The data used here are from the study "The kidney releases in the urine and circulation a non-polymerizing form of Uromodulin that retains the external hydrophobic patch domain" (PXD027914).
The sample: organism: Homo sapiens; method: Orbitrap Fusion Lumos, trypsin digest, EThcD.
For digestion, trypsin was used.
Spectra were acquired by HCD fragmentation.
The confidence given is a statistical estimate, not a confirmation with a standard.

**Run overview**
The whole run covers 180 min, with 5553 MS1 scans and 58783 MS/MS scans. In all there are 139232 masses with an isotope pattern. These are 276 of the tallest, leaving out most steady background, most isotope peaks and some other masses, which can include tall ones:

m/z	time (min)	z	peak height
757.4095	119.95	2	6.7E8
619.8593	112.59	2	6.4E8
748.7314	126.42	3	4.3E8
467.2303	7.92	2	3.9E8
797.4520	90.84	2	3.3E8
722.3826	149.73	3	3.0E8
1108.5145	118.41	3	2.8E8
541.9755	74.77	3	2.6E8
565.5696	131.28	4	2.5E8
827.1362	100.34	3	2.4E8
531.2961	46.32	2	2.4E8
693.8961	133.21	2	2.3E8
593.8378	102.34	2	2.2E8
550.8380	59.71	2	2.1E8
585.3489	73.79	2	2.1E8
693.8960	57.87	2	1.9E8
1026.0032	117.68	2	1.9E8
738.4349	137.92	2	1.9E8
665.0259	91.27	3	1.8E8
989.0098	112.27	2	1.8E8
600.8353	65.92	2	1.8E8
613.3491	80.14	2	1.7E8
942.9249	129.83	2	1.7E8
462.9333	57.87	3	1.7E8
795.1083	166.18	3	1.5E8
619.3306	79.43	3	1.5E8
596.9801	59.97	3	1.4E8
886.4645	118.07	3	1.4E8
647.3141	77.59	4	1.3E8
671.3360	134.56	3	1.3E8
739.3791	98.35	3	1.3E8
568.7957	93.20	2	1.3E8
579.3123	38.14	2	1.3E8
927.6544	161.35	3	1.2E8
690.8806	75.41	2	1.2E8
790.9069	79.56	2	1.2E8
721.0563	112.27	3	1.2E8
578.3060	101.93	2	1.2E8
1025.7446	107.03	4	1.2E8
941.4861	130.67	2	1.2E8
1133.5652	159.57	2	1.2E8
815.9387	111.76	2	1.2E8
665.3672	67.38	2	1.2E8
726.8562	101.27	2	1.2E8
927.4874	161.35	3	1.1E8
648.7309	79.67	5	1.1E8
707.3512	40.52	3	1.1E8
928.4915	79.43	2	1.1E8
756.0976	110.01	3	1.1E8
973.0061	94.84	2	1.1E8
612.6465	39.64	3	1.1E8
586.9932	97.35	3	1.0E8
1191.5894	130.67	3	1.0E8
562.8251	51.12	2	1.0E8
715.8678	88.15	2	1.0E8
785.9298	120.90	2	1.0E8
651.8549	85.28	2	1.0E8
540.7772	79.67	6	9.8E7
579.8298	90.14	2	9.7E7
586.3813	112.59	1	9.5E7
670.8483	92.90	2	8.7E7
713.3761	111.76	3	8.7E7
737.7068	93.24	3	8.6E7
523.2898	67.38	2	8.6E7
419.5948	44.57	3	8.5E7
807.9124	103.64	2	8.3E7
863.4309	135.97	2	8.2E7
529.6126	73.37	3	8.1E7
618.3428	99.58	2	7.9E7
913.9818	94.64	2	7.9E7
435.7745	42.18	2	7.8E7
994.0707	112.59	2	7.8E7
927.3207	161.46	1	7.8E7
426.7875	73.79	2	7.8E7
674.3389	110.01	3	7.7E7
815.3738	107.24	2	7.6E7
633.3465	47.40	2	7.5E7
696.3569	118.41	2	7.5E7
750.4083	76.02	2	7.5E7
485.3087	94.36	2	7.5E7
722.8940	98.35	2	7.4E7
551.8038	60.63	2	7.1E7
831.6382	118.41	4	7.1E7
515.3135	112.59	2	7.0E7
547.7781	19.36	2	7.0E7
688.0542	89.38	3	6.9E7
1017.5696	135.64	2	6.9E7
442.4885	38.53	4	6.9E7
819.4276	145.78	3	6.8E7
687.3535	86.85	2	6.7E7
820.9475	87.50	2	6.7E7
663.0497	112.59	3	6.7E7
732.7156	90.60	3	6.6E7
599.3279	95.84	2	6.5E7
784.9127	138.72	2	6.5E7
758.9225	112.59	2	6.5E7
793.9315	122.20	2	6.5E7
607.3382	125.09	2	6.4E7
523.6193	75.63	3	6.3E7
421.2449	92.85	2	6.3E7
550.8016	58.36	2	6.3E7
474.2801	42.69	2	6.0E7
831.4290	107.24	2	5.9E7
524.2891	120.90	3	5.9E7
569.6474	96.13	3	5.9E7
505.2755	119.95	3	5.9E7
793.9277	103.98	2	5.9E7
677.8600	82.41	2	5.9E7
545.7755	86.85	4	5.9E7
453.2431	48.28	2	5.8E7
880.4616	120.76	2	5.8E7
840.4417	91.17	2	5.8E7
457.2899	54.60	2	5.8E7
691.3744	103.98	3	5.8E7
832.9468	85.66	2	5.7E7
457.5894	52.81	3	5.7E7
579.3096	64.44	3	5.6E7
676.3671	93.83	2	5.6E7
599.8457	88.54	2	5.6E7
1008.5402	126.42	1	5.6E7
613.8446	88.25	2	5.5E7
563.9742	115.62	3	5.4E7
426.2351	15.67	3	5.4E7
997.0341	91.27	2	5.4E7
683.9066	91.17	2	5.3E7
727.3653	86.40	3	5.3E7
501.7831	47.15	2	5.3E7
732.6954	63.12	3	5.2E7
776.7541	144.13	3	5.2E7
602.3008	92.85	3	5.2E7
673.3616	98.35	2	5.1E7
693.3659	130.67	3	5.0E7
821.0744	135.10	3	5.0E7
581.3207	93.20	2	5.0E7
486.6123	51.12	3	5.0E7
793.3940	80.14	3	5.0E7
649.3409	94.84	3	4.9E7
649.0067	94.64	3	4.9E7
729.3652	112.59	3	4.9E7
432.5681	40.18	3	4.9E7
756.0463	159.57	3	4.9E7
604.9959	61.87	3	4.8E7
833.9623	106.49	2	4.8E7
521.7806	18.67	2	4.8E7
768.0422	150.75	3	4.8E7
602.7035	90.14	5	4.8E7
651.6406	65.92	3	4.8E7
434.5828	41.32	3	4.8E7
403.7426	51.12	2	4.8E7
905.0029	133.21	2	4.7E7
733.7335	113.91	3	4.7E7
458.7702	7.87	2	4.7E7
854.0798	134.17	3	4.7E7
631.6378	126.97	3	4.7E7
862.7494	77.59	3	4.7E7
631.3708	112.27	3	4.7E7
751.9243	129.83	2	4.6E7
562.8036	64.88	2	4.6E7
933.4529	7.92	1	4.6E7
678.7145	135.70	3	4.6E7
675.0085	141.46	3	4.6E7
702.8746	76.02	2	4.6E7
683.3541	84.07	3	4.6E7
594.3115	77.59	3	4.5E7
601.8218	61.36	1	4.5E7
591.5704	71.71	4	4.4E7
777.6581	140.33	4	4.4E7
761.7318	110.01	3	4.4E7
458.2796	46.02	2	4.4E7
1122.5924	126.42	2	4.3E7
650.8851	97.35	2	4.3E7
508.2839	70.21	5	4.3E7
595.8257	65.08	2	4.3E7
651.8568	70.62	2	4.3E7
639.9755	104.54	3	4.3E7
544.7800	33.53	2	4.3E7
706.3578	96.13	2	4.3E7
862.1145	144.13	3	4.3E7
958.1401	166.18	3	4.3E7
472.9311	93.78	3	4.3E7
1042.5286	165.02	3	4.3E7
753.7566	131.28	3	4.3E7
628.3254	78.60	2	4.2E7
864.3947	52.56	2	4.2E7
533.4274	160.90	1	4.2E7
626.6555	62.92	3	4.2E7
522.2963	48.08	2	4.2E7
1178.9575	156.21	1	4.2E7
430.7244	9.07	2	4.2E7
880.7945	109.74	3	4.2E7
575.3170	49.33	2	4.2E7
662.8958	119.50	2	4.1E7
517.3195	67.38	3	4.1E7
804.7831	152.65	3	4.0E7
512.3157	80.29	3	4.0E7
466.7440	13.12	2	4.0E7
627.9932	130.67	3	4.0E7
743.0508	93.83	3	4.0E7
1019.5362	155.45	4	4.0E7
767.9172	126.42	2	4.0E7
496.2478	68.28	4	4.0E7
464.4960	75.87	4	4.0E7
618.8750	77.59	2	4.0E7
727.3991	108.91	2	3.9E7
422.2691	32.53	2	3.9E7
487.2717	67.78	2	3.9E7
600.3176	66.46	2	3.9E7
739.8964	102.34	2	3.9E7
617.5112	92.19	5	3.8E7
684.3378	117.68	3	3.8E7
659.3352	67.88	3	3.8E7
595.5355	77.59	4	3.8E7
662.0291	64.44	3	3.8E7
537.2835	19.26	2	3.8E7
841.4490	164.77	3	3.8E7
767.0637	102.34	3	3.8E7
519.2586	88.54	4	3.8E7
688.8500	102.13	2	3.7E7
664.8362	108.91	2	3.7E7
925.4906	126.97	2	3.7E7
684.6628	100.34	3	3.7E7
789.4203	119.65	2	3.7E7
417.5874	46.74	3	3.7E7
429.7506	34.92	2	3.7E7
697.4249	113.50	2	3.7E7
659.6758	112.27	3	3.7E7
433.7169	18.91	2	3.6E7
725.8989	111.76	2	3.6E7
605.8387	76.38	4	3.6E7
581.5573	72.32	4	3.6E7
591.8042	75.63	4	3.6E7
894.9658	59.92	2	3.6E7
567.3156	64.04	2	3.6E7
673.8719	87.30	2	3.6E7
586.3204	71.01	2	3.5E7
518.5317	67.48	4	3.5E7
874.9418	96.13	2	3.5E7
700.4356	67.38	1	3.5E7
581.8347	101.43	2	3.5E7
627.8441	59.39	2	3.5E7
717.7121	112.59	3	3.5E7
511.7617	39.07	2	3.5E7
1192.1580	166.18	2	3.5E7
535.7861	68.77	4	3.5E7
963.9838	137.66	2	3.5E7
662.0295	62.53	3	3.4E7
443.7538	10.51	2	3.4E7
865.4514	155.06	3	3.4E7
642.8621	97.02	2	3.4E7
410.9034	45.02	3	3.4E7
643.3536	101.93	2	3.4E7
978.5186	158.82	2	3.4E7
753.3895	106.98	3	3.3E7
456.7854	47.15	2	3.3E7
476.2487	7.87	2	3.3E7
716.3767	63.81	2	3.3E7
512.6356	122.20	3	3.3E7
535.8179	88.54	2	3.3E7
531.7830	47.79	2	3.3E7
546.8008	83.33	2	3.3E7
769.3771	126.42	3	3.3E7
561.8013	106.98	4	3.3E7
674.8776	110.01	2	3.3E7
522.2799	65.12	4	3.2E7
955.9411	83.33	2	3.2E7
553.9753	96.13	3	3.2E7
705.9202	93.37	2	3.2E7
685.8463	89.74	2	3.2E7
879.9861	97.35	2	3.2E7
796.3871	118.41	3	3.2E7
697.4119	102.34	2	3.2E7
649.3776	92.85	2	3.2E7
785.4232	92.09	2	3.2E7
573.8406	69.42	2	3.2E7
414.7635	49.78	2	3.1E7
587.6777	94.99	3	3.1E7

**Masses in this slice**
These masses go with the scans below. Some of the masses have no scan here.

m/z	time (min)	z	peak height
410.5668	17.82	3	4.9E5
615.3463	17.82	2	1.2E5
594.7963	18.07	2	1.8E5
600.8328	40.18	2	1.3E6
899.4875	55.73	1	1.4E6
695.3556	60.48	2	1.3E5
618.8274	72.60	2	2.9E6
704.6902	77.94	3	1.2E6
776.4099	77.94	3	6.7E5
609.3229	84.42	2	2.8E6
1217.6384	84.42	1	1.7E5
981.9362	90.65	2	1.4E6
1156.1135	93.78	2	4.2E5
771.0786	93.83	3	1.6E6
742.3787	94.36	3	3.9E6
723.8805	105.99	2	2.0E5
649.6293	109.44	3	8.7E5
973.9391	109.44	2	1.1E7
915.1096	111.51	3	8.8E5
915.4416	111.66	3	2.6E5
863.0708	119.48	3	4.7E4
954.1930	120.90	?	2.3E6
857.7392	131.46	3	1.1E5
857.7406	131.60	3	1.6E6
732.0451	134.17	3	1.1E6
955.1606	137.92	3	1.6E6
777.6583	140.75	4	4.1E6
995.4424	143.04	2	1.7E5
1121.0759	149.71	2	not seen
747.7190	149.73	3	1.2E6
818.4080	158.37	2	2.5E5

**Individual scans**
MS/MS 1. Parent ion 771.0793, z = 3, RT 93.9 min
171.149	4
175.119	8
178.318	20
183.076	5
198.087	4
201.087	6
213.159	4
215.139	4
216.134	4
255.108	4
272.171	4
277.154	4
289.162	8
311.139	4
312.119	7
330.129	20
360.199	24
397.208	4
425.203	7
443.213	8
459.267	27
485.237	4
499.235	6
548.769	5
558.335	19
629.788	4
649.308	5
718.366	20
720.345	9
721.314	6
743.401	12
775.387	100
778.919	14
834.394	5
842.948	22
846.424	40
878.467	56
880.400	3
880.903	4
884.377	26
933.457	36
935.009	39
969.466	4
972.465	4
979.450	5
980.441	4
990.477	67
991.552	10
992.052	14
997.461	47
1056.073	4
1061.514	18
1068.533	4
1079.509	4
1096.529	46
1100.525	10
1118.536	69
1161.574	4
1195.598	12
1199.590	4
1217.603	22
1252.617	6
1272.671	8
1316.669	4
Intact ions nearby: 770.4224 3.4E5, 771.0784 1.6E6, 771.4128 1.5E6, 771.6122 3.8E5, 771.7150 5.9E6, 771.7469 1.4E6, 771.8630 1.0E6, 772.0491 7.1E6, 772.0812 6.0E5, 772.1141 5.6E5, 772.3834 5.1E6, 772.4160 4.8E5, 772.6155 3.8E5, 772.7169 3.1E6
Annotation: 175.119 y1 +R; 649.308 y6; 720.345 y7 +A; 1272.671 y13; 743.401 y15 2+ +GR; 778.919 y16 2+ +A; 842.948 y17 2+ +Q; 878.467 y18 2+ +A; 935.009 y19 2+ +I; 991.552 y20 2+ +I; 1056.073 y21 2+ +E; 201.087 b2 +EA; 330.129 b3 +E; 443.213 b4 +I; 183.076 b2-H2O; 312.119 b3-H2O; 425.203 b4-H2O; 992.052 y20 2+ 13C
Matches: {"EAEIIAQAGRPGALTIATNMAGR": "99%"}

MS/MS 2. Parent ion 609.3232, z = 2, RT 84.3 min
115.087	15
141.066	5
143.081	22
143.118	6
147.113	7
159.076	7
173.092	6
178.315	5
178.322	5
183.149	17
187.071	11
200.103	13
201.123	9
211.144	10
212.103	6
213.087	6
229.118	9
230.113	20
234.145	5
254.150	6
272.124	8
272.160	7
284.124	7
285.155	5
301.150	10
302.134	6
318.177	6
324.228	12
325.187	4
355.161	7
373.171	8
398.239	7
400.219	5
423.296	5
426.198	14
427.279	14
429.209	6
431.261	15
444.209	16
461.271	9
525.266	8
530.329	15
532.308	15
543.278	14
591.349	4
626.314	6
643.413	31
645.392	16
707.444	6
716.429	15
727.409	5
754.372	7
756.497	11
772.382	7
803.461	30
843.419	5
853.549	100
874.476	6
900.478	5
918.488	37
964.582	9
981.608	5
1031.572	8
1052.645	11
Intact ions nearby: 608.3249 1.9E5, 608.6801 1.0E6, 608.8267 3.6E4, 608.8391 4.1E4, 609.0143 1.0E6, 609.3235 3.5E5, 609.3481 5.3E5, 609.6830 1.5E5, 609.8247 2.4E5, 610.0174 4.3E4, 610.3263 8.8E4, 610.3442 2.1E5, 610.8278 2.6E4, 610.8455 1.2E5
Annotation: 147.113 y1 +K; 234.145 y2 +S; 461.271 y4 +NL; 532.308 y5 +A; 645.392 y6 +L; 716.429 y7 +A; 803.461 y8 +S; 918.488 y9 +D; 1031.572 y10 +L; 187.071 b2 +AD; 900.478 y9-H2O; 159.076 a2; 272.160 a3
Matches: {"ADLDSALANLSK": "99%"}

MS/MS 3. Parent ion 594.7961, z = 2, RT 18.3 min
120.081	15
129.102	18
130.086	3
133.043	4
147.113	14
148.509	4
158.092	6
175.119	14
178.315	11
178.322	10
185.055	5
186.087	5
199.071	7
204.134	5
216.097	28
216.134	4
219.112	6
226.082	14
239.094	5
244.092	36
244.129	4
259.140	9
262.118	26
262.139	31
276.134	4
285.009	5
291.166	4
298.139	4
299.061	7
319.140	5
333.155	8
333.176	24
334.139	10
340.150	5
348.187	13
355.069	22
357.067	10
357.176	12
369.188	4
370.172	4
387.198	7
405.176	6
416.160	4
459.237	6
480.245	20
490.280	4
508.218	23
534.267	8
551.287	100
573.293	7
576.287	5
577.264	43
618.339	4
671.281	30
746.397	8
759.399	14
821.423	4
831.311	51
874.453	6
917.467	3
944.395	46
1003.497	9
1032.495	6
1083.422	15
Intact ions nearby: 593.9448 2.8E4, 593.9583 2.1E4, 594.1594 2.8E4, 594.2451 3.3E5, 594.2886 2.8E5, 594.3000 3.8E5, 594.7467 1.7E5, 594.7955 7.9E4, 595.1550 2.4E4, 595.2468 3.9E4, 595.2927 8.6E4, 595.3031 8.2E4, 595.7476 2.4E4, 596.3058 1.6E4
Annotation: 175.119 y1 +R; 490.280 y4 +ALM; 618.339 y5 +Q; 746.397 y6 +Q; 874.453 y7 +Q; 1003.497 y8 +E; 186.087 b2 +NA; 158.092 a2
Matches: {"NAEQQQALMR": "90%"}
Probably co-isolated: NELC(cam)YC(cam)GSGK, 2+, precursor 594.24. Ions: 147.113 y1; 204.134 y2; 244.092 b2; 291.166 y3; 348.187 y4; 357.176 b3; 508.218 y5; 671.281 y6; 831.311 y7; 944.395 y8

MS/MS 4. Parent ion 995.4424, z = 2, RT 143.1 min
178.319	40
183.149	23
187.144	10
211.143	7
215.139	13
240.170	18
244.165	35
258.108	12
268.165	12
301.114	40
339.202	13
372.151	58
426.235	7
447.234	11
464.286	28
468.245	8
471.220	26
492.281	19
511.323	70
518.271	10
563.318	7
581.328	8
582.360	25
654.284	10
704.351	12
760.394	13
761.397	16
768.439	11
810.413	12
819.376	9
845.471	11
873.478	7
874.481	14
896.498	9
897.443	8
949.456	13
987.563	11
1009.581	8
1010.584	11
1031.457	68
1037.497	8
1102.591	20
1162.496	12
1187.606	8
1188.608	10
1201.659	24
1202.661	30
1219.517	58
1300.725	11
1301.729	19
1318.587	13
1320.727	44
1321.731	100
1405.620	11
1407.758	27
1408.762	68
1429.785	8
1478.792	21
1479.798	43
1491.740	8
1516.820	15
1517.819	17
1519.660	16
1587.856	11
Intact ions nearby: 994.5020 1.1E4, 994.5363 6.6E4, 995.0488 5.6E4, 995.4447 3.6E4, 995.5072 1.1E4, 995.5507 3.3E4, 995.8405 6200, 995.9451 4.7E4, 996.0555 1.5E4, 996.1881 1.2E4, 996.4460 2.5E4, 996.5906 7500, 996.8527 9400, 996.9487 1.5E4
Annotation: 447.234 y3 +NWK; 518.271 y4 +A; 704.351 y5 +W; 819.376 y6 +D; 1031.457 y8 +PD; 1162.496 y9 +M; 1219.517 y10 +G; 1318.587 y11 +V; 1405.620 y12 +S; 1519.660 y13 +N; 301.114 b3 +(carb)-AEG; 372.151 b4 +A; 471.220 b5 +V; 654.284 b7-H2O; 258.108 int EGA
Matches: {"(carb)-AEGAVNSVGMPDDWANWK": "90%"}

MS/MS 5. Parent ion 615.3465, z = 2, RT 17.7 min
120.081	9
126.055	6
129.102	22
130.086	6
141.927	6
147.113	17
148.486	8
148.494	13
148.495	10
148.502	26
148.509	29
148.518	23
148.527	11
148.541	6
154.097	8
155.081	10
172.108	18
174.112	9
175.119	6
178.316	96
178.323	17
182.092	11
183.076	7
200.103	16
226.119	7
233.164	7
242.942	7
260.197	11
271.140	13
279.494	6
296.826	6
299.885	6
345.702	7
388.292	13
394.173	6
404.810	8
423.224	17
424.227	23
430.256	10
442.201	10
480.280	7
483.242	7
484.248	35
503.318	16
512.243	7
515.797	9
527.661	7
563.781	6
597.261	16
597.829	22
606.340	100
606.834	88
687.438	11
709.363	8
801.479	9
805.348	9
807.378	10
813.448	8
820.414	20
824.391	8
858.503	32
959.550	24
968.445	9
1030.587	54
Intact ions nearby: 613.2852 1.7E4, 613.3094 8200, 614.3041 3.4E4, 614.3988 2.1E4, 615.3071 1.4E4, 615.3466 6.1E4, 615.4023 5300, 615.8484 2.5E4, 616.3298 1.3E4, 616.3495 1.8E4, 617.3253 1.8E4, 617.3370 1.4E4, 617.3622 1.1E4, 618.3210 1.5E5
Annotation: 147.113 y1 +K; 260.197 y2 +L; 388.292 y3 +K; 503.318 y4 +D; 687.438 y6 +AI; 801.479 y7 +N; 858.503 y8 +G; 959.550 y9 +T; 480.280 y9 2+; 1030.587 y10 +A; 515.797 y10 2+; 200.103 b2 +QA; 271.140 b3 +A; 129.102 y1-H2O; 130.086 y1-NH3; 182.092 b2-H2O; 183.076 b2-NH3; 597.261 b7-NH3; 709.363 b8-H2O; 824.391 b9-H2O; 172.108 a2; 606.340 precursor-H2O 2+; 606.834 precursor-NH3 2+
Matches: {"QAATGNAIDKLK": "99%"}

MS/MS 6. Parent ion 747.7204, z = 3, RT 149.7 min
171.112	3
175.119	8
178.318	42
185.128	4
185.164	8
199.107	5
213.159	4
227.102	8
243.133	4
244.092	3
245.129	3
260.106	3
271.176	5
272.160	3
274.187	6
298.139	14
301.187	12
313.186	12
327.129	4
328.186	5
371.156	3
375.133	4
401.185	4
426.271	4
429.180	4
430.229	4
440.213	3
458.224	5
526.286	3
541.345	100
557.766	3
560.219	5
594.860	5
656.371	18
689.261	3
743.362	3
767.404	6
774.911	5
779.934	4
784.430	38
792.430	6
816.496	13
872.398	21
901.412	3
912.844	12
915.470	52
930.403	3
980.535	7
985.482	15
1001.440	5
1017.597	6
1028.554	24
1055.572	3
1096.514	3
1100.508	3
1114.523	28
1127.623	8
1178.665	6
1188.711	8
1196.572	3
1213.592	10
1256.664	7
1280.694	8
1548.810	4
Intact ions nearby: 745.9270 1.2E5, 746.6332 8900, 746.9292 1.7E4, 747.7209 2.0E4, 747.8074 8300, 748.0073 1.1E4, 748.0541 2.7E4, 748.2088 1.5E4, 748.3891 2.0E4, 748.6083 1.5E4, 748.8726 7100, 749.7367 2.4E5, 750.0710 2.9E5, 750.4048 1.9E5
Annotation: 175.119 y1 +R; 274.187 y2 +V; 541.345 y5 +PGI; 271.176 y5 2+; 656.371 y6 +D; 784.430 y7 +Q; 915.470 y8 +M; 1028.554 y9 +L; 1127.623 y10 +V; 1256.664 y11 +E; 185.128 b2 +LA; 313.186 b3 +Q; 426.271 b4 +L; 743.362 b7 +SDD; 872.398 b8 +E; 985.482 b9 +I; 1114.523 b10 +E; 1213.592 b11 +V; 767.404 y7-NH3; 1096.514 b10-H2O; 1196.572 b11-NH3; 171.112 int GI; 185.164 int VL-CO; 213.159 int VL; 243.133 int EI; 244.092 int QD; 245.129 int LM; 260.106 int MQ; 375.133 int MQD
Matches: {"LAQLSDDEIEVLMQDPGIVR": "99%"}

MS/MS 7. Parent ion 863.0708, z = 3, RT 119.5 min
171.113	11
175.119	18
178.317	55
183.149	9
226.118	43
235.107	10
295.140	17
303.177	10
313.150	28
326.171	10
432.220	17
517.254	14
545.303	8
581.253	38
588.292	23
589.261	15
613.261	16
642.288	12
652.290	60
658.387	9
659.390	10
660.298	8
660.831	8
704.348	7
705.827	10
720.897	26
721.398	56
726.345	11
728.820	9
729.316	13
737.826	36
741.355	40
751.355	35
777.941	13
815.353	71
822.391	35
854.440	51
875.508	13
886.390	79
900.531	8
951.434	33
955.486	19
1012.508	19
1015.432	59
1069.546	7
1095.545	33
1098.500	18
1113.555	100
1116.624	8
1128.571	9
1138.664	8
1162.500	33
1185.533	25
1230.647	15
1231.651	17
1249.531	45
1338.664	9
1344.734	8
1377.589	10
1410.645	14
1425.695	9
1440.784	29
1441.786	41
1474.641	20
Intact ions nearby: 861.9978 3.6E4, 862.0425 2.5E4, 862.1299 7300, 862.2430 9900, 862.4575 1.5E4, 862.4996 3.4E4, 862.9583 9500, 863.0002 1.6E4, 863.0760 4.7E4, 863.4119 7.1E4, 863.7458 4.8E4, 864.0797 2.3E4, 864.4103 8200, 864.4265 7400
Annotation: 175.119 y1 +R; 581.253 y4 +C(cam)M(ox)V; 652.290 y5 +A; 815.353 y6 +Y; 886.390 y7 +A; 1015.432 y8 +E; 1162.500 y9 +F; 1249.531 y10 +S; 1377.589 y11 +Q; 1474.641 y12 +P; 737.826 y12 2+; 642.288 b5; 741.355 b6 +V; 854.440 b7 +I; 955.486 b8 +T; 1012.508 b9 +G; 1113.555 b10 +T; 1338.664 b12 +PQ; 1425.695 b13 +S; 517.254 y4-CH4SO; 588.292 y5-CH4SO; 751.355 y6-CH4SO; 822.391 y7-CH4SO; 951.434 y8-CH4SO; 1098.500 y9-CH4SO; 1185.533 y10-CH4SO; 1410.645 y12-CH4SO; 705.827 y12-CH4SO 2+; 728.820 y12-H2O 2+; 729.316 y12-NH3 2+; 1095.545 b10-H2O; 660.831 b12-H2O 2+; 704.348 b13-H2O 2+; 226.118 int PQ; 235.107 int SF; 295.140 int PQS-H2O; 313.150 int PQS; 589.261 int PQSFE; 613.261 int PDDWV; 660.298 int PQSFEA; 726.345 int PDDWVI
Matches: {"KPDDWVITGTPQSFEAYAC(cam)M(ox)VR": "99%"}

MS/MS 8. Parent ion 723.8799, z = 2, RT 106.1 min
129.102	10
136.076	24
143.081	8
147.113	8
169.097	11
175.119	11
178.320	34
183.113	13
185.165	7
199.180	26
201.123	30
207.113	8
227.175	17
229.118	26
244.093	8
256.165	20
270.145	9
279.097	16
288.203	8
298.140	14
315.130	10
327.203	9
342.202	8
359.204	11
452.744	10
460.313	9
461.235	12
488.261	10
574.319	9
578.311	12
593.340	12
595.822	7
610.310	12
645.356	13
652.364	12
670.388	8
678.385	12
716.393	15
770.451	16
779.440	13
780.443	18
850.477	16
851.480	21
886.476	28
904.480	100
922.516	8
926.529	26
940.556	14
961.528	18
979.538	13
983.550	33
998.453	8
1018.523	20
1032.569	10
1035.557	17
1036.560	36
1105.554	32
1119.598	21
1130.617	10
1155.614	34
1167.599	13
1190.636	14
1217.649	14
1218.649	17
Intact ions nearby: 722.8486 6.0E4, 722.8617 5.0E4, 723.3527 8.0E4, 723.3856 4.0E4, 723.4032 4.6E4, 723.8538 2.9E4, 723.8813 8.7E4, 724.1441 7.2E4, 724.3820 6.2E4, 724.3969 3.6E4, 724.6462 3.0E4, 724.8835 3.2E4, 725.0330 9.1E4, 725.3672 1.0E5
Annotation: 147.113 y1 +K; 460.313 y4 +SIL; 678.385 y6 +SM; 904.480 y8 +PE; 452.744 y8 2+; 1018.523 y9 +N; 1105.554 y10 +S; 1218.649 y11 +L; 229.118 b2 +LD; 342.202 b3 +L; 129.102 y1-H2O; 886.476 y8-H2O; 201.123 a2
Matches: {"LDLSNPESMSILK": "99%"}
Probably co-isolated: EVSFGPLAAIGEGAK, 2+, precursor 723.39. Ions: 461.235 y5; 574.319 y6; 645.356 y7; 716.393 y8; 926.529 y10; 983.550 y11; 1130.617 y12; 1217.649 y13

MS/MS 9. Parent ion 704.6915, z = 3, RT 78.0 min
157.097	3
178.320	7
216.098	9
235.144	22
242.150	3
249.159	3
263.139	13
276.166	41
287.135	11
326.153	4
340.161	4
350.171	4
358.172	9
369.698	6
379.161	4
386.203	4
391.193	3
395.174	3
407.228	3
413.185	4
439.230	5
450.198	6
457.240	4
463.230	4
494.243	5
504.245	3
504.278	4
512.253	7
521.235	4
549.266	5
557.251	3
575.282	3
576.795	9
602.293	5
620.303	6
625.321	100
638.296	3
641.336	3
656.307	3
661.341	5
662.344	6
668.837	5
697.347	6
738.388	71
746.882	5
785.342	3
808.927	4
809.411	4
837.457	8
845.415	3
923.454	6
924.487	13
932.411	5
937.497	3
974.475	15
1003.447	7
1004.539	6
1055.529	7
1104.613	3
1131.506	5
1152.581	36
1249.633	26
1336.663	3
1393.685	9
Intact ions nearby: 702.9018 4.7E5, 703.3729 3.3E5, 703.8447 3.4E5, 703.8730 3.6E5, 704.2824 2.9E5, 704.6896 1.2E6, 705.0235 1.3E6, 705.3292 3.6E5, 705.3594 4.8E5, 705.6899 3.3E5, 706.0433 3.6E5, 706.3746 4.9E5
Annotation: 276.166 y2 +TR; 391.193 y3 +D; 504.278 y4 +L; 641.336 y5 +H; 738.388 y6 +P; 369.698 y6 2+; 837.457 y7 +V; 924.487 y8 +S; 1055.529 y9 +M; 1152.581 y10 +P; 576.795 y10 2+; 1249.633 y11 +P; 625.321 y11 2+; 1336.663 y12 +S; 668.837 y12 2+; 1393.685 y13 +G; 697.347 y13 2+; 746.882 y14 2+ +V; 263.139 b2 +VY; 350.171 b3 +S; 549.266 b5 +QA; 620.303 b6 +A; 809.411 y16-NH3 2+; 602.293 b6-H2O; 845.415 b9-H2O; 235.144 a2; 157.097 int VG; 216.098 int SQ; 242.150 int AAV; 287.135 int SQA; 326.153 int PPM; 358.172 int SQAA; 379.161 int YSQ; 413.185 int SPPM; 450.198 int YSQA; 463.230 int PHLD; 512.253 int PPMSV
Matches: {"VYSQAAVGSPPMSVPHLDTR": "99%"}

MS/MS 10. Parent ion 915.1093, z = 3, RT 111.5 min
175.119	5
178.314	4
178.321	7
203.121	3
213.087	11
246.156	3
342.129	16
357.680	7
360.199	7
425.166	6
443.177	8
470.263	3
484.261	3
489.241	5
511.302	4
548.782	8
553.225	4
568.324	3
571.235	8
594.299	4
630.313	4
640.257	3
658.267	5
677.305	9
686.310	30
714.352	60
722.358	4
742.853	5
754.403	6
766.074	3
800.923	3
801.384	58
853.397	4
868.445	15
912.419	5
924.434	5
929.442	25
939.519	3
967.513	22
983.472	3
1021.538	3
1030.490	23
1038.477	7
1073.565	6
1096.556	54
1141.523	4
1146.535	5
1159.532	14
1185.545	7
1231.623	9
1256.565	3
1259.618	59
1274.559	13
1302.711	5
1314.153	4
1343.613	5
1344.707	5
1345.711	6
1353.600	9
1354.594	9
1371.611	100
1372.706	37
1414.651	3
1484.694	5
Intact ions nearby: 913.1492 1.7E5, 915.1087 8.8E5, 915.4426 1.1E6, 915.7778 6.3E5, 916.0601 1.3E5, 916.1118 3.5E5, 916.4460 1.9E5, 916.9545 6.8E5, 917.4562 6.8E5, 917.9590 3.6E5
Annotation: 175.119 y1 +R; 246.156 y2 +A; 360.199 y3 +N; 489.241 y4 +E; 714.352 y6 +PQ; 357.680 y6 2+; 801.384 y7 +S; 929.442 y8 +Q; 1030.490 y9 +T; 1159.532 y10 +E; 1274.559 y11 +D; 1371.611 y12 +P; 686.310 y12 2+; 1484.694 y13 +L; 742.853 y13 2+; 1185.545 y20 2+; 511.302 b4; 568.324 b5 +G; 754.403 b6 +W; 868.445 b7 +N; 967.513 b8 +V; 484.261 b8 2+; 1096.556 b9 +E; 548.782 b9 2+; 1259.618 b10 +Y; 630.313 b10 2+; 1372.706 b11 +L; 912.419 y8-NH3; 1141.523 y10-H2O; 1353.600 y12-H2O; 1354.594 y12-NH3; 677.305 y12-H2O 2+; 939.519 a8; 1231.623 a10; 1344.707 a11; 213.087 int PD; 342.129 int PDE; 443.177 int PDET; 571.235 int PDETQ; 658.267 int PDETQS; 1345.711 a11 13C
Matches: {"ILFHGWNVEYLPDETQSPQENAR": "99%"}

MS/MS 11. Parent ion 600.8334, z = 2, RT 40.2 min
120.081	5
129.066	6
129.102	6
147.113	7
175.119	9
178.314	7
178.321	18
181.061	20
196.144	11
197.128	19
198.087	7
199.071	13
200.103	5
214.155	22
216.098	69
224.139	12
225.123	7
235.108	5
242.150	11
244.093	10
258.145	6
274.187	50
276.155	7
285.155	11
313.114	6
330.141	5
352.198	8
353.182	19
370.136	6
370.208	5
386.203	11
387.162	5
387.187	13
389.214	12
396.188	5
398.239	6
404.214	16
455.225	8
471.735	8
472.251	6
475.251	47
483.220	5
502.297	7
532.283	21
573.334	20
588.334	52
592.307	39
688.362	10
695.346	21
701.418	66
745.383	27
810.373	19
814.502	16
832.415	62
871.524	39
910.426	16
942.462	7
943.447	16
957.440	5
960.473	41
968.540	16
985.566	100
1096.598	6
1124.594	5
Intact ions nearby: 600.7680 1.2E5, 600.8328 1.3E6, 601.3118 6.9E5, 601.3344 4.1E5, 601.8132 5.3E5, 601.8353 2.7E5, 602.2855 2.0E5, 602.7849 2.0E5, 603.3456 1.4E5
Annotation: 147.113 y1 +K; 276.155 y2 +E; 404.214 y3 +Q; 475.251 y4 +A; 588.334 y5 +L; 701.418 y6 +L; 814.502 y7 +L; 871.524 y8 +G; 985.566 y9 +N; 216.098 b2 +SQ; 330.141 b3 +N; 387.162 b4 +G; 129.102 y1-H2O; 258.145 y2-H2O; 386.203 y3-H2O; 387.187 y3-NH3; 968.540 y9-NH3; 1096.598 y10-NH3; 198.087 b2-H2O; 199.071 b2-NH3; 313.114 b3-NH3; 370.136 b4-NH3; 483.220 b5-NH3; 200.103 int AQ; 285.155 int NGL; 398.239 int NGLL
Matches: {"SQNGLLLAQEK": "99%"}
Probably co-isolated: QLQSGDALDVR, 2+, precursor 601.31. Ions: 175.119 y1; 242.150 b2; 274.187 y2; 370.208 b3; 389.214 y3; 502.297 y4; 573.334 y5; 688.362 y6; 745.383 y7; 832.415 y8; 960.473 y9

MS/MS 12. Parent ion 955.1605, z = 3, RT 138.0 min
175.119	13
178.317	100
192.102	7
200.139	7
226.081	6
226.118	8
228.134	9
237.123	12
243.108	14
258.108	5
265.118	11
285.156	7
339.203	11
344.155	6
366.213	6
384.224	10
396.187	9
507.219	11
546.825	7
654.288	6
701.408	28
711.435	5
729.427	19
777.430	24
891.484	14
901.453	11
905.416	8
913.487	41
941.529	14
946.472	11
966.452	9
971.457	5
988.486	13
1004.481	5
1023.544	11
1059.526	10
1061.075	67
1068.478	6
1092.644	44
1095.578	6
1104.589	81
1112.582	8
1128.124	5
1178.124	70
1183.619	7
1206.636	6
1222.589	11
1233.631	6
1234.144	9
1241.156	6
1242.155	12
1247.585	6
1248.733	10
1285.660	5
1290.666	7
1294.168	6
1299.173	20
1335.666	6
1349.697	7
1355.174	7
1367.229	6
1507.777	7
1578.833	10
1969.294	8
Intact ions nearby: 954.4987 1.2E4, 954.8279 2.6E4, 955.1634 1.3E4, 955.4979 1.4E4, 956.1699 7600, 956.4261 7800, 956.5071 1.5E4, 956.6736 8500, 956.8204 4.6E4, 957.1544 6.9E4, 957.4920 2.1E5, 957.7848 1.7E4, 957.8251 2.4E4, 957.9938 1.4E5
Annotation: 175.119 y1 +R; 701.408 y6; 913.487 y8 +PD; 1112.582 y10 +AQ; 1183.619 y11 +A; 777.430 y14 2+ +RIT; 891.484 y16 2+ +LD; 1061.075 y19 2+ +PIE; 1104.589 y20 2+ +S; 1178.124 y21 2+ +F; 1242.155 y22 2+ +Q; 1299.173 y23 2+ +N; 1349.697 y24 2+ +T; 265.118 b2 +YT; 507.219 b4 +NQ; 654.288 b5 +F; 1023.544 y9-H2O; 1233.631 y22-NH3 2+; 1290.666 y23-NH3 2+; 1335.666 b24-NH3 2+; 237.123 a2; 226.118 int QP; 243.108 int NQ; 344.155 int TNQ
Matches: {"YTNQFSPIELDRITAAQPDGALWVR isolated at M+2": "99%"}

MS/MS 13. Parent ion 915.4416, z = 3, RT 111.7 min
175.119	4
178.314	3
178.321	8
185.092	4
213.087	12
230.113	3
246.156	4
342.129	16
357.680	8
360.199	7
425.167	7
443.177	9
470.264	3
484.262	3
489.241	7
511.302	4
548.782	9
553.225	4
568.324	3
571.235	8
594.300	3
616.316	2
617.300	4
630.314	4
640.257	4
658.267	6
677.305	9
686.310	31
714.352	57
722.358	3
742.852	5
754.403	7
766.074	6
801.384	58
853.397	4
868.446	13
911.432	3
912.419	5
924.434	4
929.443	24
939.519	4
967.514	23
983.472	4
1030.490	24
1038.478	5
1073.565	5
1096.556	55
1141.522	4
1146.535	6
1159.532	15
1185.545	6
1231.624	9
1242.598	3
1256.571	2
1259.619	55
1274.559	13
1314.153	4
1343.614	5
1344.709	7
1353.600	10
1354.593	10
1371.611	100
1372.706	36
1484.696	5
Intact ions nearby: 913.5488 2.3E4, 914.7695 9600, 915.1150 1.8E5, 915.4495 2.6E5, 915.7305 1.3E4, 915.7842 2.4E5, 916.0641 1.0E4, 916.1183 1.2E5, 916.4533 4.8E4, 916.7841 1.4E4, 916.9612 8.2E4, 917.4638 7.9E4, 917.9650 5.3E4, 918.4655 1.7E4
Annotation: 175.119 y1 +R; 246.156 y2 +A; 360.199 y3 +N; 489.241 y4 +E; 617.300 y5 +Q; 714.352 y6 +P; 357.680 y6 2+; 801.384 y7 +S; 929.443 y8 +Q; 1030.490 y9 +T; 1159.532 y10 +E; 1274.559 y11 +D; 1371.611 y12 +P; 686.310 y12 2+; 1484.696 y13 +L; 742.852 y13 2+; 1185.545 y20 2+; 511.302 b4; 568.324 b5 +G; 754.403 b6 +W; 868.446 b7 +N; 967.514 b8 +V; 484.262 b8 2+; 1096.556 b9 +E; 548.782 b9 2+; 1259.619 b10 +Y; 630.314 b10 2+; 1372.706 b11 +L; 911.432 y8-H2O; 912.419 y8-NH3; 1141.522 y10-H2O; 1353.600 y12-H2O; 1354.593 y12-NH3; 677.305 y12-H2O 2+; 1242.598 b10-NH3; 939.519 a8; 1231.624 a10; 1344.709 a11; 185.092 int SP; 213.087 int PD; 230.113 int TQ; 342.129 int PDE; 443.177 int PDET; 571.235 int PDETQ; 658.267 int PDETQS
Matches: {"ILFHGWNVEYLPDETQSPQENAR isolated at M+1": "99%"}

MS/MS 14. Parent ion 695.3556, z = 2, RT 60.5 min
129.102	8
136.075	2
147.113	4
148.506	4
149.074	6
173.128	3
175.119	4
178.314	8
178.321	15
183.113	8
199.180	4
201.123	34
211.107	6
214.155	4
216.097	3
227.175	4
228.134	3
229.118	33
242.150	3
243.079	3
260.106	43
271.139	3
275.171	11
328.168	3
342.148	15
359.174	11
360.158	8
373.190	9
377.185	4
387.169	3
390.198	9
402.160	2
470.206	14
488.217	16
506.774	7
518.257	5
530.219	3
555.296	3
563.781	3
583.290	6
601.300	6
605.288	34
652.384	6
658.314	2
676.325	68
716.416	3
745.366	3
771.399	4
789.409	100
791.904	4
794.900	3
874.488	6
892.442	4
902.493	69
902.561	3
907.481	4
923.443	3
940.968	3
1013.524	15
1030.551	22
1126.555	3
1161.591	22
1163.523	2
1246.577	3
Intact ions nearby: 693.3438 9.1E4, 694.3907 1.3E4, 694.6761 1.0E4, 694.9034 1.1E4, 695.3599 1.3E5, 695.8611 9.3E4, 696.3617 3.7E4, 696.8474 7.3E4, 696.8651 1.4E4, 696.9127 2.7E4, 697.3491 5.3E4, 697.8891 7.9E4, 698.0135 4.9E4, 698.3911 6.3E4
Annotation: 147.113 y1 +K; 275.171 y3 +GA; 390.198 y4 +D; 518.257 y5 +Q; 605.288 y6 +S; 676.325 y7 +A; 789.409 y8 +I; 902.493 y9 +I; 1030.551 y10 +Q; 1161.591 y11 +M; 229.118 b2 +EV; 360.158 b3 +M; 488.217 b4 +Q; 601.300 b5 +I; 129.102 y1-H2O; 658.314 y7-H2O; 771.399 y8-H2O; 1013.524 y10-NH3; 506.774 y10-H2O 2+; 211.107 b2-H2O; 342.148 b3-H2O; 470.206 b4-H2O; 583.290 b5-H2O; 201.123 a2; 199.180 int II-CO; 214.155 int QI-CO; 216.097 int SQ; 227.175 int II; 242.150 int QI; 260.106 int MQ; 359.174 int VMQ; 373.190 int MQI; 402.160 int ASQD
Matches: {"EVMQIIASQDGAK": "99%"}

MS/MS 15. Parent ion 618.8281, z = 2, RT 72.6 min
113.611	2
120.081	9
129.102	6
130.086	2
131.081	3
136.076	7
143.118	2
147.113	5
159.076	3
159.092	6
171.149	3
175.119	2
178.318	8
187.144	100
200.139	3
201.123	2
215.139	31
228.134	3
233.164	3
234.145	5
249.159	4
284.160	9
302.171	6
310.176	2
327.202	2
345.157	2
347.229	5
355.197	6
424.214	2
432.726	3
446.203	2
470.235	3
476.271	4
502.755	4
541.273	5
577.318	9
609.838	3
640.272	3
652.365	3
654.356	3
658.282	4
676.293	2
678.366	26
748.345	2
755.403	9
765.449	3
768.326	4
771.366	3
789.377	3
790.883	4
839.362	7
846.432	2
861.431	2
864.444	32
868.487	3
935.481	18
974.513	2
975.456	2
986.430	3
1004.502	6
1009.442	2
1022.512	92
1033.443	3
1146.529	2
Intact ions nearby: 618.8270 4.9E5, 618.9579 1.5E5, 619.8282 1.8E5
Annotation: 147.113 y1 +K; 234.145 y2 +S; 347.229 y3 +L; 476.271 y4 +E; 577.318 y5 +T; 678.366 y6 +T; 864.444 y7 +W; 432.726 y7 2+; 935.481 y8 +A; 1022.512 y9 +S; 215.139 b2 +TL; 302.171 b3 +S; 129.102 y1-H2O; 130.086 y1-NH3; 846.432 y7-H2O; 424.214 y7-NH3 2+; 1004.502 y9-H2O; 502.755 y9-H2O 2+; 284.160 b3-H2O; 355.197 b4-H2O; 541.273 b5-H2O; 187.144 a2; 131.081 int SA-CO; 159.076 int SA; 201.123 int LS; 345.157 int SAW; 446.203 int SAWT; 159.092 Imm-W
Matches: {"TLSAWTTELSK": "99%"}

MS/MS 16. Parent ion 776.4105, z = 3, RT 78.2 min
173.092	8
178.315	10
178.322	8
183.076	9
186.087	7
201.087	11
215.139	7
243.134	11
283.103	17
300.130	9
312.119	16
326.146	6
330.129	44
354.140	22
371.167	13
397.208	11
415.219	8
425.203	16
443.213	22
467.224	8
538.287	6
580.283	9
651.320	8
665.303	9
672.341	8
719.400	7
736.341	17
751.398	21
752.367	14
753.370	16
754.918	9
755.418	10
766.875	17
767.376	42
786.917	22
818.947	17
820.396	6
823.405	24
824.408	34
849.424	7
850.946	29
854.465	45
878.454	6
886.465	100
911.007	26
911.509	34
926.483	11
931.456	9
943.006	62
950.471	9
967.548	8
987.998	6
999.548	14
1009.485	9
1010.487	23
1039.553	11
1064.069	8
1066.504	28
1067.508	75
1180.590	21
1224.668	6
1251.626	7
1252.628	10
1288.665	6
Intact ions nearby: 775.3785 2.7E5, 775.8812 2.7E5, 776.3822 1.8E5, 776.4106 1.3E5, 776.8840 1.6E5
Compared with scan 1, this peptide measures about 15.99 Da heavier. The peaks in common include that scan's b2, b3 and b4. Shifted by that mass, divided by the ion's charge: that scan's y6 to 665.303, y7 to 736.341, y13 to 1288.665, y15 2+ to 751.398, y16 2+ to 786.917.
Annotation: 665.303 y6; 736.341 y7 +A; 849.424 y8 +I; 950.471 y9 +T; 1288.665 y13; 751.398 y15 2+ +GR; 786.917 y16 2+ +A; 850.946 y17 2+ +Q; 886.465 y18 2+ +A; 943.006 y19 2+ +I; 999.548 y20 2+ +I; 1064.069 y21 2+ +E; 201.087 b2 +EA; 330.129 b3 +E; 443.213 b4 +I; 1039.553 b10; 672.341 y7-CH4SO; 467.224 y9-NH3 2+; 1224.668 y13-CH4SO; 719.400 y15-CH4SO 2+; 754.918 y16-CH4SO 2+; 818.947 y17-CH4SO 2+; 854.465 y18-CH4SO 2+; 911.007 y19-CH4SO 2+; 967.548 y20-CH4SO 2+; 183.076 b2-H2O; 312.119 b3-H2O; 425.203 b4-H2O; 538.287 b5-H2O; 173.092 a2; 415.219 a4; 215.139 int LT; 243.134 int EI; 755.418 y16-CH4SO 2+ 13C; 911.509 y19-CH4SO 2+ 13C
Matches: {"EAEIIAQAGRPGALTIATNM(ox)AGR": "99%"}

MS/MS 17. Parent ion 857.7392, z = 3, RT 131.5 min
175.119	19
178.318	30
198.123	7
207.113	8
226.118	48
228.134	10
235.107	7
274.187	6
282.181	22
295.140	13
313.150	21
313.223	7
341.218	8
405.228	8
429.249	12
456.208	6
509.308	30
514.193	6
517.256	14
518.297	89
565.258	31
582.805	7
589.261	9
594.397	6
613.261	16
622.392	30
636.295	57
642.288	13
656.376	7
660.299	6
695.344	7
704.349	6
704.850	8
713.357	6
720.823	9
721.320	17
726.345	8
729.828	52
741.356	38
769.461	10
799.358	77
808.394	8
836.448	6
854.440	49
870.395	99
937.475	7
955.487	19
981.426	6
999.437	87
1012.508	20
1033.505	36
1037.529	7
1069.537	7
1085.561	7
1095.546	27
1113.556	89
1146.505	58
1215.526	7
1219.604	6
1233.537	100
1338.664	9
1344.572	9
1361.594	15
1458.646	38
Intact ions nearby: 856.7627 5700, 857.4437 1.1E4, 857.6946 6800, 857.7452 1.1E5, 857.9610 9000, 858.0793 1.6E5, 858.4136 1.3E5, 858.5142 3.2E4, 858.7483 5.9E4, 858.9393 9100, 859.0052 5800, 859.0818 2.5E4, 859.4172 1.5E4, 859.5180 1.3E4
Compared with scan 7, the neutral mass is about 15.99 Da lighter. Shared peaks include that scan's b5, b6, b7, b8, b9, b10, b12 and y1. Moved by the same mass: scan 7's y4 to 565.258, y5 to 636.295, y6 to 799.358, y7 to 870.395, y8 to 999.437.
Annotation: 175.119 y1 +R; 274.187 y2 +V; 405.228 y3 +M; 565.258 y4 +C(cam); 636.295 y5 +A; 799.358 y6 +Y; 870.395 y7 +A; 999.437 y8 +E; 1146.505 y9 +F; 1233.537 y10 +S; 1361.594 y11 +Q; 1458.646 y12 +P; 729.828 y12 2+; 456.208 b4; 642.288 b5 +W; 741.356 b6 +V; 854.440 b7 +I; 955.487 b8 +T; 1012.508 b9 +G; 1113.556 b10 +T; 1338.664 b12 +PQ; 713.357 b13 2+ +S; 981.426 y8-H2O; 1215.526 y10-H2O; 1344.572 y11-NH3; 720.823 y12-H2O 2+; 721.320 y12-NH3 2+; 937.475 b8-H2O; 1095.546 b10-H2O; 704.349 b13-H2O 2+; 1085.561 a10; 198.123 int PQ-CO; 207.113 int SF-CO; 226.118 int PQ; 235.107 int SF; 295.140 int PQS-H2O; 313.150 int PQS; 514.193 int PDDW; 589.261 int PQSFE; 613.261 int PDDWV; 660.299 int PQSFEA; 726.345 int PDDWVI; 704.850 b13-H2O 2+ 13C
Matches: {"KPDDWVITGTPQSFEAYAC(cam)MVR": "99%"}

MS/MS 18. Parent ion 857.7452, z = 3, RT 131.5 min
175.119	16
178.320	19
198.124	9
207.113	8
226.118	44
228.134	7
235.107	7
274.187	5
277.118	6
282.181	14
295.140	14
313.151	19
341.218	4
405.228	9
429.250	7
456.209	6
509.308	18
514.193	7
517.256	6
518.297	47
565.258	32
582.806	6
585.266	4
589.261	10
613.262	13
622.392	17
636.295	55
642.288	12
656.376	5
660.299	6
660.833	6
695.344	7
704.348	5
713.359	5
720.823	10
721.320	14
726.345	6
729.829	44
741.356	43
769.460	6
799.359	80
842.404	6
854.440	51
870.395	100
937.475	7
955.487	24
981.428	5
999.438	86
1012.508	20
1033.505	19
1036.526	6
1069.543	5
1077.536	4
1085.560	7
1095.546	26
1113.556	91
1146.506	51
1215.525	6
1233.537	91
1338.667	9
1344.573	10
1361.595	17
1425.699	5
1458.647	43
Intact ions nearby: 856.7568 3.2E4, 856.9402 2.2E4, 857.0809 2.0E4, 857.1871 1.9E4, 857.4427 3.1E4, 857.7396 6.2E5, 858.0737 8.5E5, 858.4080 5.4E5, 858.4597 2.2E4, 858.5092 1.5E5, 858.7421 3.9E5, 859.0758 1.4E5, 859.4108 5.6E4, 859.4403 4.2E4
Same precursor as scan 17 and at about the same time. Recurring here: scan 17's y6, y7, y8, y9, y10, y11, y12 and y12 2+.
Annotation: 175.119 y1 +R; 274.187 y2 +V; 405.228 y3 +M; 565.258 y4 +C(cam); 636.295 y5 +A; 799.359 y6 +Y; 870.395 y7 +A; 999.438 y8 +E; 1146.506 y9 +F; 1233.537 y10 +S; 1361.595 y11 +Q; 1458.647 y12 +P; 729.829 y12 2+; 456.209 b4; 642.288 b5 +W; 741.356 b6 +V; 854.440 b7 +I; 955.487 b8 +T; 1012.508 b9 +G; 1113.556 b10 +T; 1338.667 b12 +PQ; 1425.699 b13 +S; 713.359 b13 2+; 981.428 y8-H2O; 1215.525 y10-H2O; 1344.573 y11-NH3; 720.823 y12-H2O 2+; 721.320 y12-NH3 2+; 937.475 b8-H2O; 1095.546 b10-H2O; 660.833 b12-H2O 2+; 704.348 b13-H2O 2+; 842.404 b15-H2O 2+; 1085.560 a10; 198.124 int PQ-CO; 207.113 int SF-CO; 226.118 int PQ; 235.107 int SF; 277.118 int FE; 295.140 int PQS-H2O; 313.151 int PQS; 514.193 int PDDW; 589.261 int PQSFE; 613.262 int PDDWV; 660.299 int PQSFEA; 726.345 int PDDWVI
Matches: {"KPDDWVITGTPQSFEAYAC(cam)MVR": "90%"}

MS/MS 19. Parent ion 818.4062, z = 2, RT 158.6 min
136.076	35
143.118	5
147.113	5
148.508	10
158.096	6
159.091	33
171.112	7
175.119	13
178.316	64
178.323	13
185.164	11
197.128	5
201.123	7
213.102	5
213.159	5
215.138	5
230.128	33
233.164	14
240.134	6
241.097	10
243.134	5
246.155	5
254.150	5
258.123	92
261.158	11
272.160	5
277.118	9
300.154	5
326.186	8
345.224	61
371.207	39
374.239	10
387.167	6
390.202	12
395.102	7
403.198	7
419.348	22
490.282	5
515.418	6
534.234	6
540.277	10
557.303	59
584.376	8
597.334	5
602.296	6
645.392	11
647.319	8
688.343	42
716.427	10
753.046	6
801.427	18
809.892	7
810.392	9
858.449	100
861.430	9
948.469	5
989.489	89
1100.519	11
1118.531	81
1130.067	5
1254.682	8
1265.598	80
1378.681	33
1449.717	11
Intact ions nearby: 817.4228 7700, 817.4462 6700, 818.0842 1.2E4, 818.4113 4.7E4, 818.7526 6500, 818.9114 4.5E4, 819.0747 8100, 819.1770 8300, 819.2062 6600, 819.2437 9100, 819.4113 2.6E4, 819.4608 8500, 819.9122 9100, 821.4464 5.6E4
Annotation: 175.119 y1 +R; 345.224 y3 +GI; 557.303 y5 +PD; 688.343 y6 +M; 801.427 y7 +L; 858.449 y8 +G; 989.489 y9 +M; 1118.531 y10 +E; 1265.598 y11 +F; 1378.681 y12 +L; 1449.717 y13 +A; 258.123 b2 +WA; 371.207 b3 +L; 647.319 b5 +FE; 948.469 b8 +MGL; 540.277 y5-NH3; 1100.519 y10-H2O; 230.128 a2; 809.892 precursor-NH3 2+; 143.118 int GL-CO; 171.112 int GL; 233.164 int LF-CO; 261.158 int LF; 277.118 int FE; 390.202 int LFE; 159.091 Imm-W; 810.392 precursor-NH3 2+ 13C
Matches: {"WALFEMGLMPDGIR": "99%"}

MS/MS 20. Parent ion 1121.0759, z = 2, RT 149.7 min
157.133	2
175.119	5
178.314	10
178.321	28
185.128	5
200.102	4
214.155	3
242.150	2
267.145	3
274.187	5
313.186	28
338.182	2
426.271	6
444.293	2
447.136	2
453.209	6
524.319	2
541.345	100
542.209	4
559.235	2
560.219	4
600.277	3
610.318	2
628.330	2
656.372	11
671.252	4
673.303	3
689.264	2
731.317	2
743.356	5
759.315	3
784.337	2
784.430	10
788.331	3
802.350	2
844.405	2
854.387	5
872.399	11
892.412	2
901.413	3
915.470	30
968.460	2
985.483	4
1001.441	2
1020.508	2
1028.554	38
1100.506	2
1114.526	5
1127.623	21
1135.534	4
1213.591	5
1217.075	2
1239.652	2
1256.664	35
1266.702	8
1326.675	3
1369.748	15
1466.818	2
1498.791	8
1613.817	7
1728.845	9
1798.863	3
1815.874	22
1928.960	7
The same neutral mass as scan 6, in a different charge state and at about the same time. Shared peaks include scan 6's y2, y5, y6, y7, y8, y9, y10 and y11.
Annotation: 175.119 y1 +R; 274.187 y2 +V; 444.293 y4 +GI; 541.345 y5 +P; 656.372 y6 +D; 784.430 y7 +Q; 915.470 y8 +M; 1028.554 y9 +L; 1127.623 y10 +V; 1256.664 y11 +E; 1369.748 y12 +I; 1498.791 y13 +E; 1613.817 y14 +D; 1728.845 y15 +D; 1815.874 y16 +S; 1928.960 y17 +L; 185.128 b2 +LA; 313.186 b3 +Q; 426.271 b4 +L; 628.330 b6 +SD; 743.356 b7 +D; 872.399 b8 +E; 985.483 b9 +I; 1114.526 b10 +E; 1213.591 b11 +V; 1326.675 b12 +L; 524.319 y5-NH3; 1798.863 y16-NH3; 1020.508 y18-NH3 2+; 610.318 b6-H2O; 854.387 b8-H2O; 968.460 b9-NH3; 157.133 a2; 844.405 a8; 200.102 int AQ; 214.155 int QL-CO; 242.150 int QL; 447.136 int SDDE
Matches: {"LAQLSDDEIEVLMQDPGIVR": "99%"}

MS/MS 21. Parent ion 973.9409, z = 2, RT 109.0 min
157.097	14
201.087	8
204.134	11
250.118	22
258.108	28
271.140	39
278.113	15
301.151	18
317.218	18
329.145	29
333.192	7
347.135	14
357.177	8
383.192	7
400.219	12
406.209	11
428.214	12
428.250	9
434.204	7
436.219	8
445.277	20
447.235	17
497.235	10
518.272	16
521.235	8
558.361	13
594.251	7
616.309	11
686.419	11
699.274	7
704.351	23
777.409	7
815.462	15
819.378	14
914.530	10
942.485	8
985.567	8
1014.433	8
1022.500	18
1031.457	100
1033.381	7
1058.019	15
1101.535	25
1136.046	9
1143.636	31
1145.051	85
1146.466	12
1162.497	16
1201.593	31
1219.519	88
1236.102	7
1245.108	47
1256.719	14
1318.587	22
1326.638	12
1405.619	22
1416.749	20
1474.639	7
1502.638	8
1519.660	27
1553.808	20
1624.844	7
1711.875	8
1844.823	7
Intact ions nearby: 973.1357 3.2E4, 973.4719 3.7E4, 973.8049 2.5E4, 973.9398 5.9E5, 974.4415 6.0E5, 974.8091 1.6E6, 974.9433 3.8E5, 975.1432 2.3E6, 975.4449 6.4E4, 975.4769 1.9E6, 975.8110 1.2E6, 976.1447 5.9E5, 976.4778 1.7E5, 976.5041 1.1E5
Relative to scan 4, the neutral mass is about 43.00 Da lighter. The peaks in common include that scan's y5, y6, y8, y9, y10, y11, y12 and y13. Moved by the same mass: scan 4's b3 to 258.108, b4 to 329.145, b5 to 428.214.
Annotation: 333.192 y2 +WK; 447.235 y3 +N; 518.272 y4 +A; 704.351 y5 +W; 819.378 y6 +D; 1031.457 y8 +PD; 1162.497 y9 +M; 1219.519 y10 +G; 1318.587 y11 +V; 1405.619 y12 +S; 1519.660 y13 +N; 201.087 b2 +AE; 258.108 b3 +G; 329.145 b4 +A; 428.214 b5 +V; 1014.433 y8-NH3; 1502.638 y13-NH3; 301.151 a4; 400.219 a5; 357.177 int EGAV; 699.274 int PDDWAN
Matches: {"AEGAVNSVGMPDDWANWK": "99%"}
Probably co-isolated: GVNYSISSAC(cam)ATSAHC(cam)IGTAVEQIQLGK, 3+, precursor 974.81. Ions: 157.097 b2; 204.134 y2; 271.140 b3; 317.218 y3; 434.204 b4; 445.277 y4; 521.235 b5; 558.361 y5; 686.419 y6; 815.462 y7; 914.530 y8; 985.567 y9; 1143.636 y11; 1256.719 y12; 1416.749 y13; 1553.808 y14; 1624.844 y15; 1711.875 y16

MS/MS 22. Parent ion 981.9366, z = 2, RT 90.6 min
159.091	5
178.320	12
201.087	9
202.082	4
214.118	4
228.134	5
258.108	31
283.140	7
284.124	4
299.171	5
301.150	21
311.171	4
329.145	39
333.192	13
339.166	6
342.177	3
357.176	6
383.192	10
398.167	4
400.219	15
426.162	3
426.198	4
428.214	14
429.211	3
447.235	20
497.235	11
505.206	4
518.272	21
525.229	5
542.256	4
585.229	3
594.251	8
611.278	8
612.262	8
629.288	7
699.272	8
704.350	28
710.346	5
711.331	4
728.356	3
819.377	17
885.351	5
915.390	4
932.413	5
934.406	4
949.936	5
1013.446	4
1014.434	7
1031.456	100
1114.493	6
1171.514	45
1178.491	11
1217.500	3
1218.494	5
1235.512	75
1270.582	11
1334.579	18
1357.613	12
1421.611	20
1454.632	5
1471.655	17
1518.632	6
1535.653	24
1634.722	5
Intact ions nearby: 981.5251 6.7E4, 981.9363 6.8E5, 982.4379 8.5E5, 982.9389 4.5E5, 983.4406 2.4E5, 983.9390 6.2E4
Relative to scan 21, the neutral mass is about 15.99 Da heavier. Shared peaks include that scan's b4, b5, y2, y3, y4, y5, y6 and y8. Moved by the same mass: that scan's y9 to 1178.491, y10 to 1235.512, y11 to 1334.579, y12 to 1421.611, y13 to 1535.653.
Annotation: 333.192 y2 +WK; 447.235 y3 +N; 518.272 y4 +A; 704.350 y5 +W; 819.377 y6 +D; 934.406 y7 +D; 1031.456 y8 +P; 1178.491 y9 +M(ox); 1235.512 y10 +G; 1334.579 y11 +V; 1421.611 y12 +S; 1535.653 y13 +N; 1634.722 y14 +V; 201.087 b2 +AE; 258.108 b3 +G; 329.145 b4 +A; 428.214 b5 +V; 542.256 b6 +N; 629.288 b7 +S; 728.356 b8 +V; 932.413 b10 +GM(ox); 1013.446 y8-H2O; 1014.434 y8-NH3; 1114.493 y9-CH4SO; 1171.514 y10-CH4SO; 1217.500 y10-H2O; 1218.494 y10-NH3; 1270.582 y11-CH4SO; 1357.613 y12-CH4SO; 1471.655 y13-CH4SO; 1518.632 y13-NH3; 525.229 b6-NH3; 611.278 b7-H2O; 612.262 b7-NH3; 710.346 b8-H2O; 711.331 b8-NH3; 915.390 b10-NH3; 301.150 a4; 400.219 a5; 949.936 precursor-CH4SO 2+; 202.082 int NS; 214.118 int VN; 228.134 int GAV; 342.177 int GAVN; 357.176 int EGAV; 585.229 int PDDWA; 699.272 int PDDWAN; 159.091 Imm-W
Matches: {"AEGAVNSVGM(ox)PDDWANWK": "99%"}

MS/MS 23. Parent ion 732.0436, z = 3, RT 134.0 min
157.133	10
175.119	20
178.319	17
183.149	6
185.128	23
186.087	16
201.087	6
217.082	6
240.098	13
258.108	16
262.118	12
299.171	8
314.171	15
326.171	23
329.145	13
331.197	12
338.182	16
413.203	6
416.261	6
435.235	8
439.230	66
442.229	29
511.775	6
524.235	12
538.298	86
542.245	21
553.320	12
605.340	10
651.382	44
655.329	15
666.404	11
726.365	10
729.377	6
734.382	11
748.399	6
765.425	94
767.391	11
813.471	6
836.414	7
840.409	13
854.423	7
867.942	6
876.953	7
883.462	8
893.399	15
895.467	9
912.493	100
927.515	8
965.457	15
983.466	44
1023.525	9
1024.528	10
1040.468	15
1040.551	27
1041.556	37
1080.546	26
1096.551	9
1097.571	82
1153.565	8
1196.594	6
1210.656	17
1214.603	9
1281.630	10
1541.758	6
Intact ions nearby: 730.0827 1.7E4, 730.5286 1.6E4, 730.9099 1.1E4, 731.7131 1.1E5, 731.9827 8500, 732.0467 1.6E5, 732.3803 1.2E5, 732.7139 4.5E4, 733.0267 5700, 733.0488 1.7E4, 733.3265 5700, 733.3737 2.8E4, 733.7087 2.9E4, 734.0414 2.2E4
Annotation: 175.119 y1 +R; 338.182 y2 +Y; 439.230 y3 +T; 538.298 y4 +V; 651.382 y5 +L; 765.425 y6 +N; 912.493 y7 +F; 1040.551 y8 +Q; 1097.571 y9 +G; 1210.656 y10 +L; 1541.758 y13 +DSE; 185.128 b2 +IA; 314.171 b3 +E; 442.229 b4 +Q; 767.391 b7 +PLD; 854.423 b8 +S; 983.466 b9 +E; 1096.551 b10 +L; 1153.565 b11 +G; 1281.630 b12 +Q; 748.399 y6-NH3; 895.467 y7-NH3; 1023.525 y8-NH3; 511.775 y8-H2O 2+; 1080.546 y9-NH3; 867.942 y15-NH3 2+; 836.414 b8-H2O; 965.457 b9-H2O; 157.133 a2; 186.087 int GQ; 201.087 int AE; 217.082 int SE; 240.098 int EQ-H2O; 258.108 int EQ; 262.118 int FN; 299.171 int LGQ; 326.171 int PLD; 329.145 int AEQ; 413.203 int PLDS; 542.245 int PLDSE; 655.329 int PLDSEL; 1024.528 y8-NH3 13C; 1041.556 y8 13C
Matches: {"IAEQPLDSELGQFNLVTYR isolated at M+1": "90%"}

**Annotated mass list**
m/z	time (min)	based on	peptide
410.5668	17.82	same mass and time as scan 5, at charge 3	QAATGNAIDKLK
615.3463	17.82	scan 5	QAATGNAIDKLK
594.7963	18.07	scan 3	NAEQQQALMR
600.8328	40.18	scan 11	SQNGLLLAQEK
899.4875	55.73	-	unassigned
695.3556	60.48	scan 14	EVMQIIASQDGAK
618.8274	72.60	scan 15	TLSAWTTELSK
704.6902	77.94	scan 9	VYSQAAVGSPPMSVPHLDTR
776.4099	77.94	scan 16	EAEIIAQAGRPGALTIATNM(ox)AGR
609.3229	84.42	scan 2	ADLDSALANLSK
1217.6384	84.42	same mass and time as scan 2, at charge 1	ADLDSALANLSK
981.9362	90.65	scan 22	AEGAVNSVGM(ox)PDDWANWK
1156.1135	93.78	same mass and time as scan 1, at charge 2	EAEIIAQAGRPGALTIATNMAGR
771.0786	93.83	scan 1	EAEIIAQAGRPGALTIATNMAGR
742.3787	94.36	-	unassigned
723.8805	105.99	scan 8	LDLSNPESMSILK
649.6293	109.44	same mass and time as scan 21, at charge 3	AEGAVNSVGMPDDWANWK
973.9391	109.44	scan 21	AEGAVNSVGMPDDWANWK
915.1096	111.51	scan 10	ILFHGWNVEYLPDETQSPQENAR
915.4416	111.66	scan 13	ILFHGWNVEYLPDETQSPQENAR isolated at M+1
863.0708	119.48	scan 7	KPDDWVITGTPQSFEAYAC(cam)M(ox)VR
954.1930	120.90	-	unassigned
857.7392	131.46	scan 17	KPDDWVITGTPQSFEAYAC(cam)MVR
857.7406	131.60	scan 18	KPDDWVITGTPQSFEAYAC(cam)MVR
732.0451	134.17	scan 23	IAEQPLDSELGQFNLVTYR isolated at M+1
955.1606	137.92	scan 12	YTNQFSPIELDRITAAQPDGALWVR isolated at M+2
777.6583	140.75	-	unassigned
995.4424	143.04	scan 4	(carb)-AEGAVNSVGMPDDWANWK
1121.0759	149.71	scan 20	LAQLSDDEIEVLMQDPGIVR
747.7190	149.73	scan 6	LAQLSDDEIEVLMQDPGIVR
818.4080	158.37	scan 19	WALFEMGLMPDGIR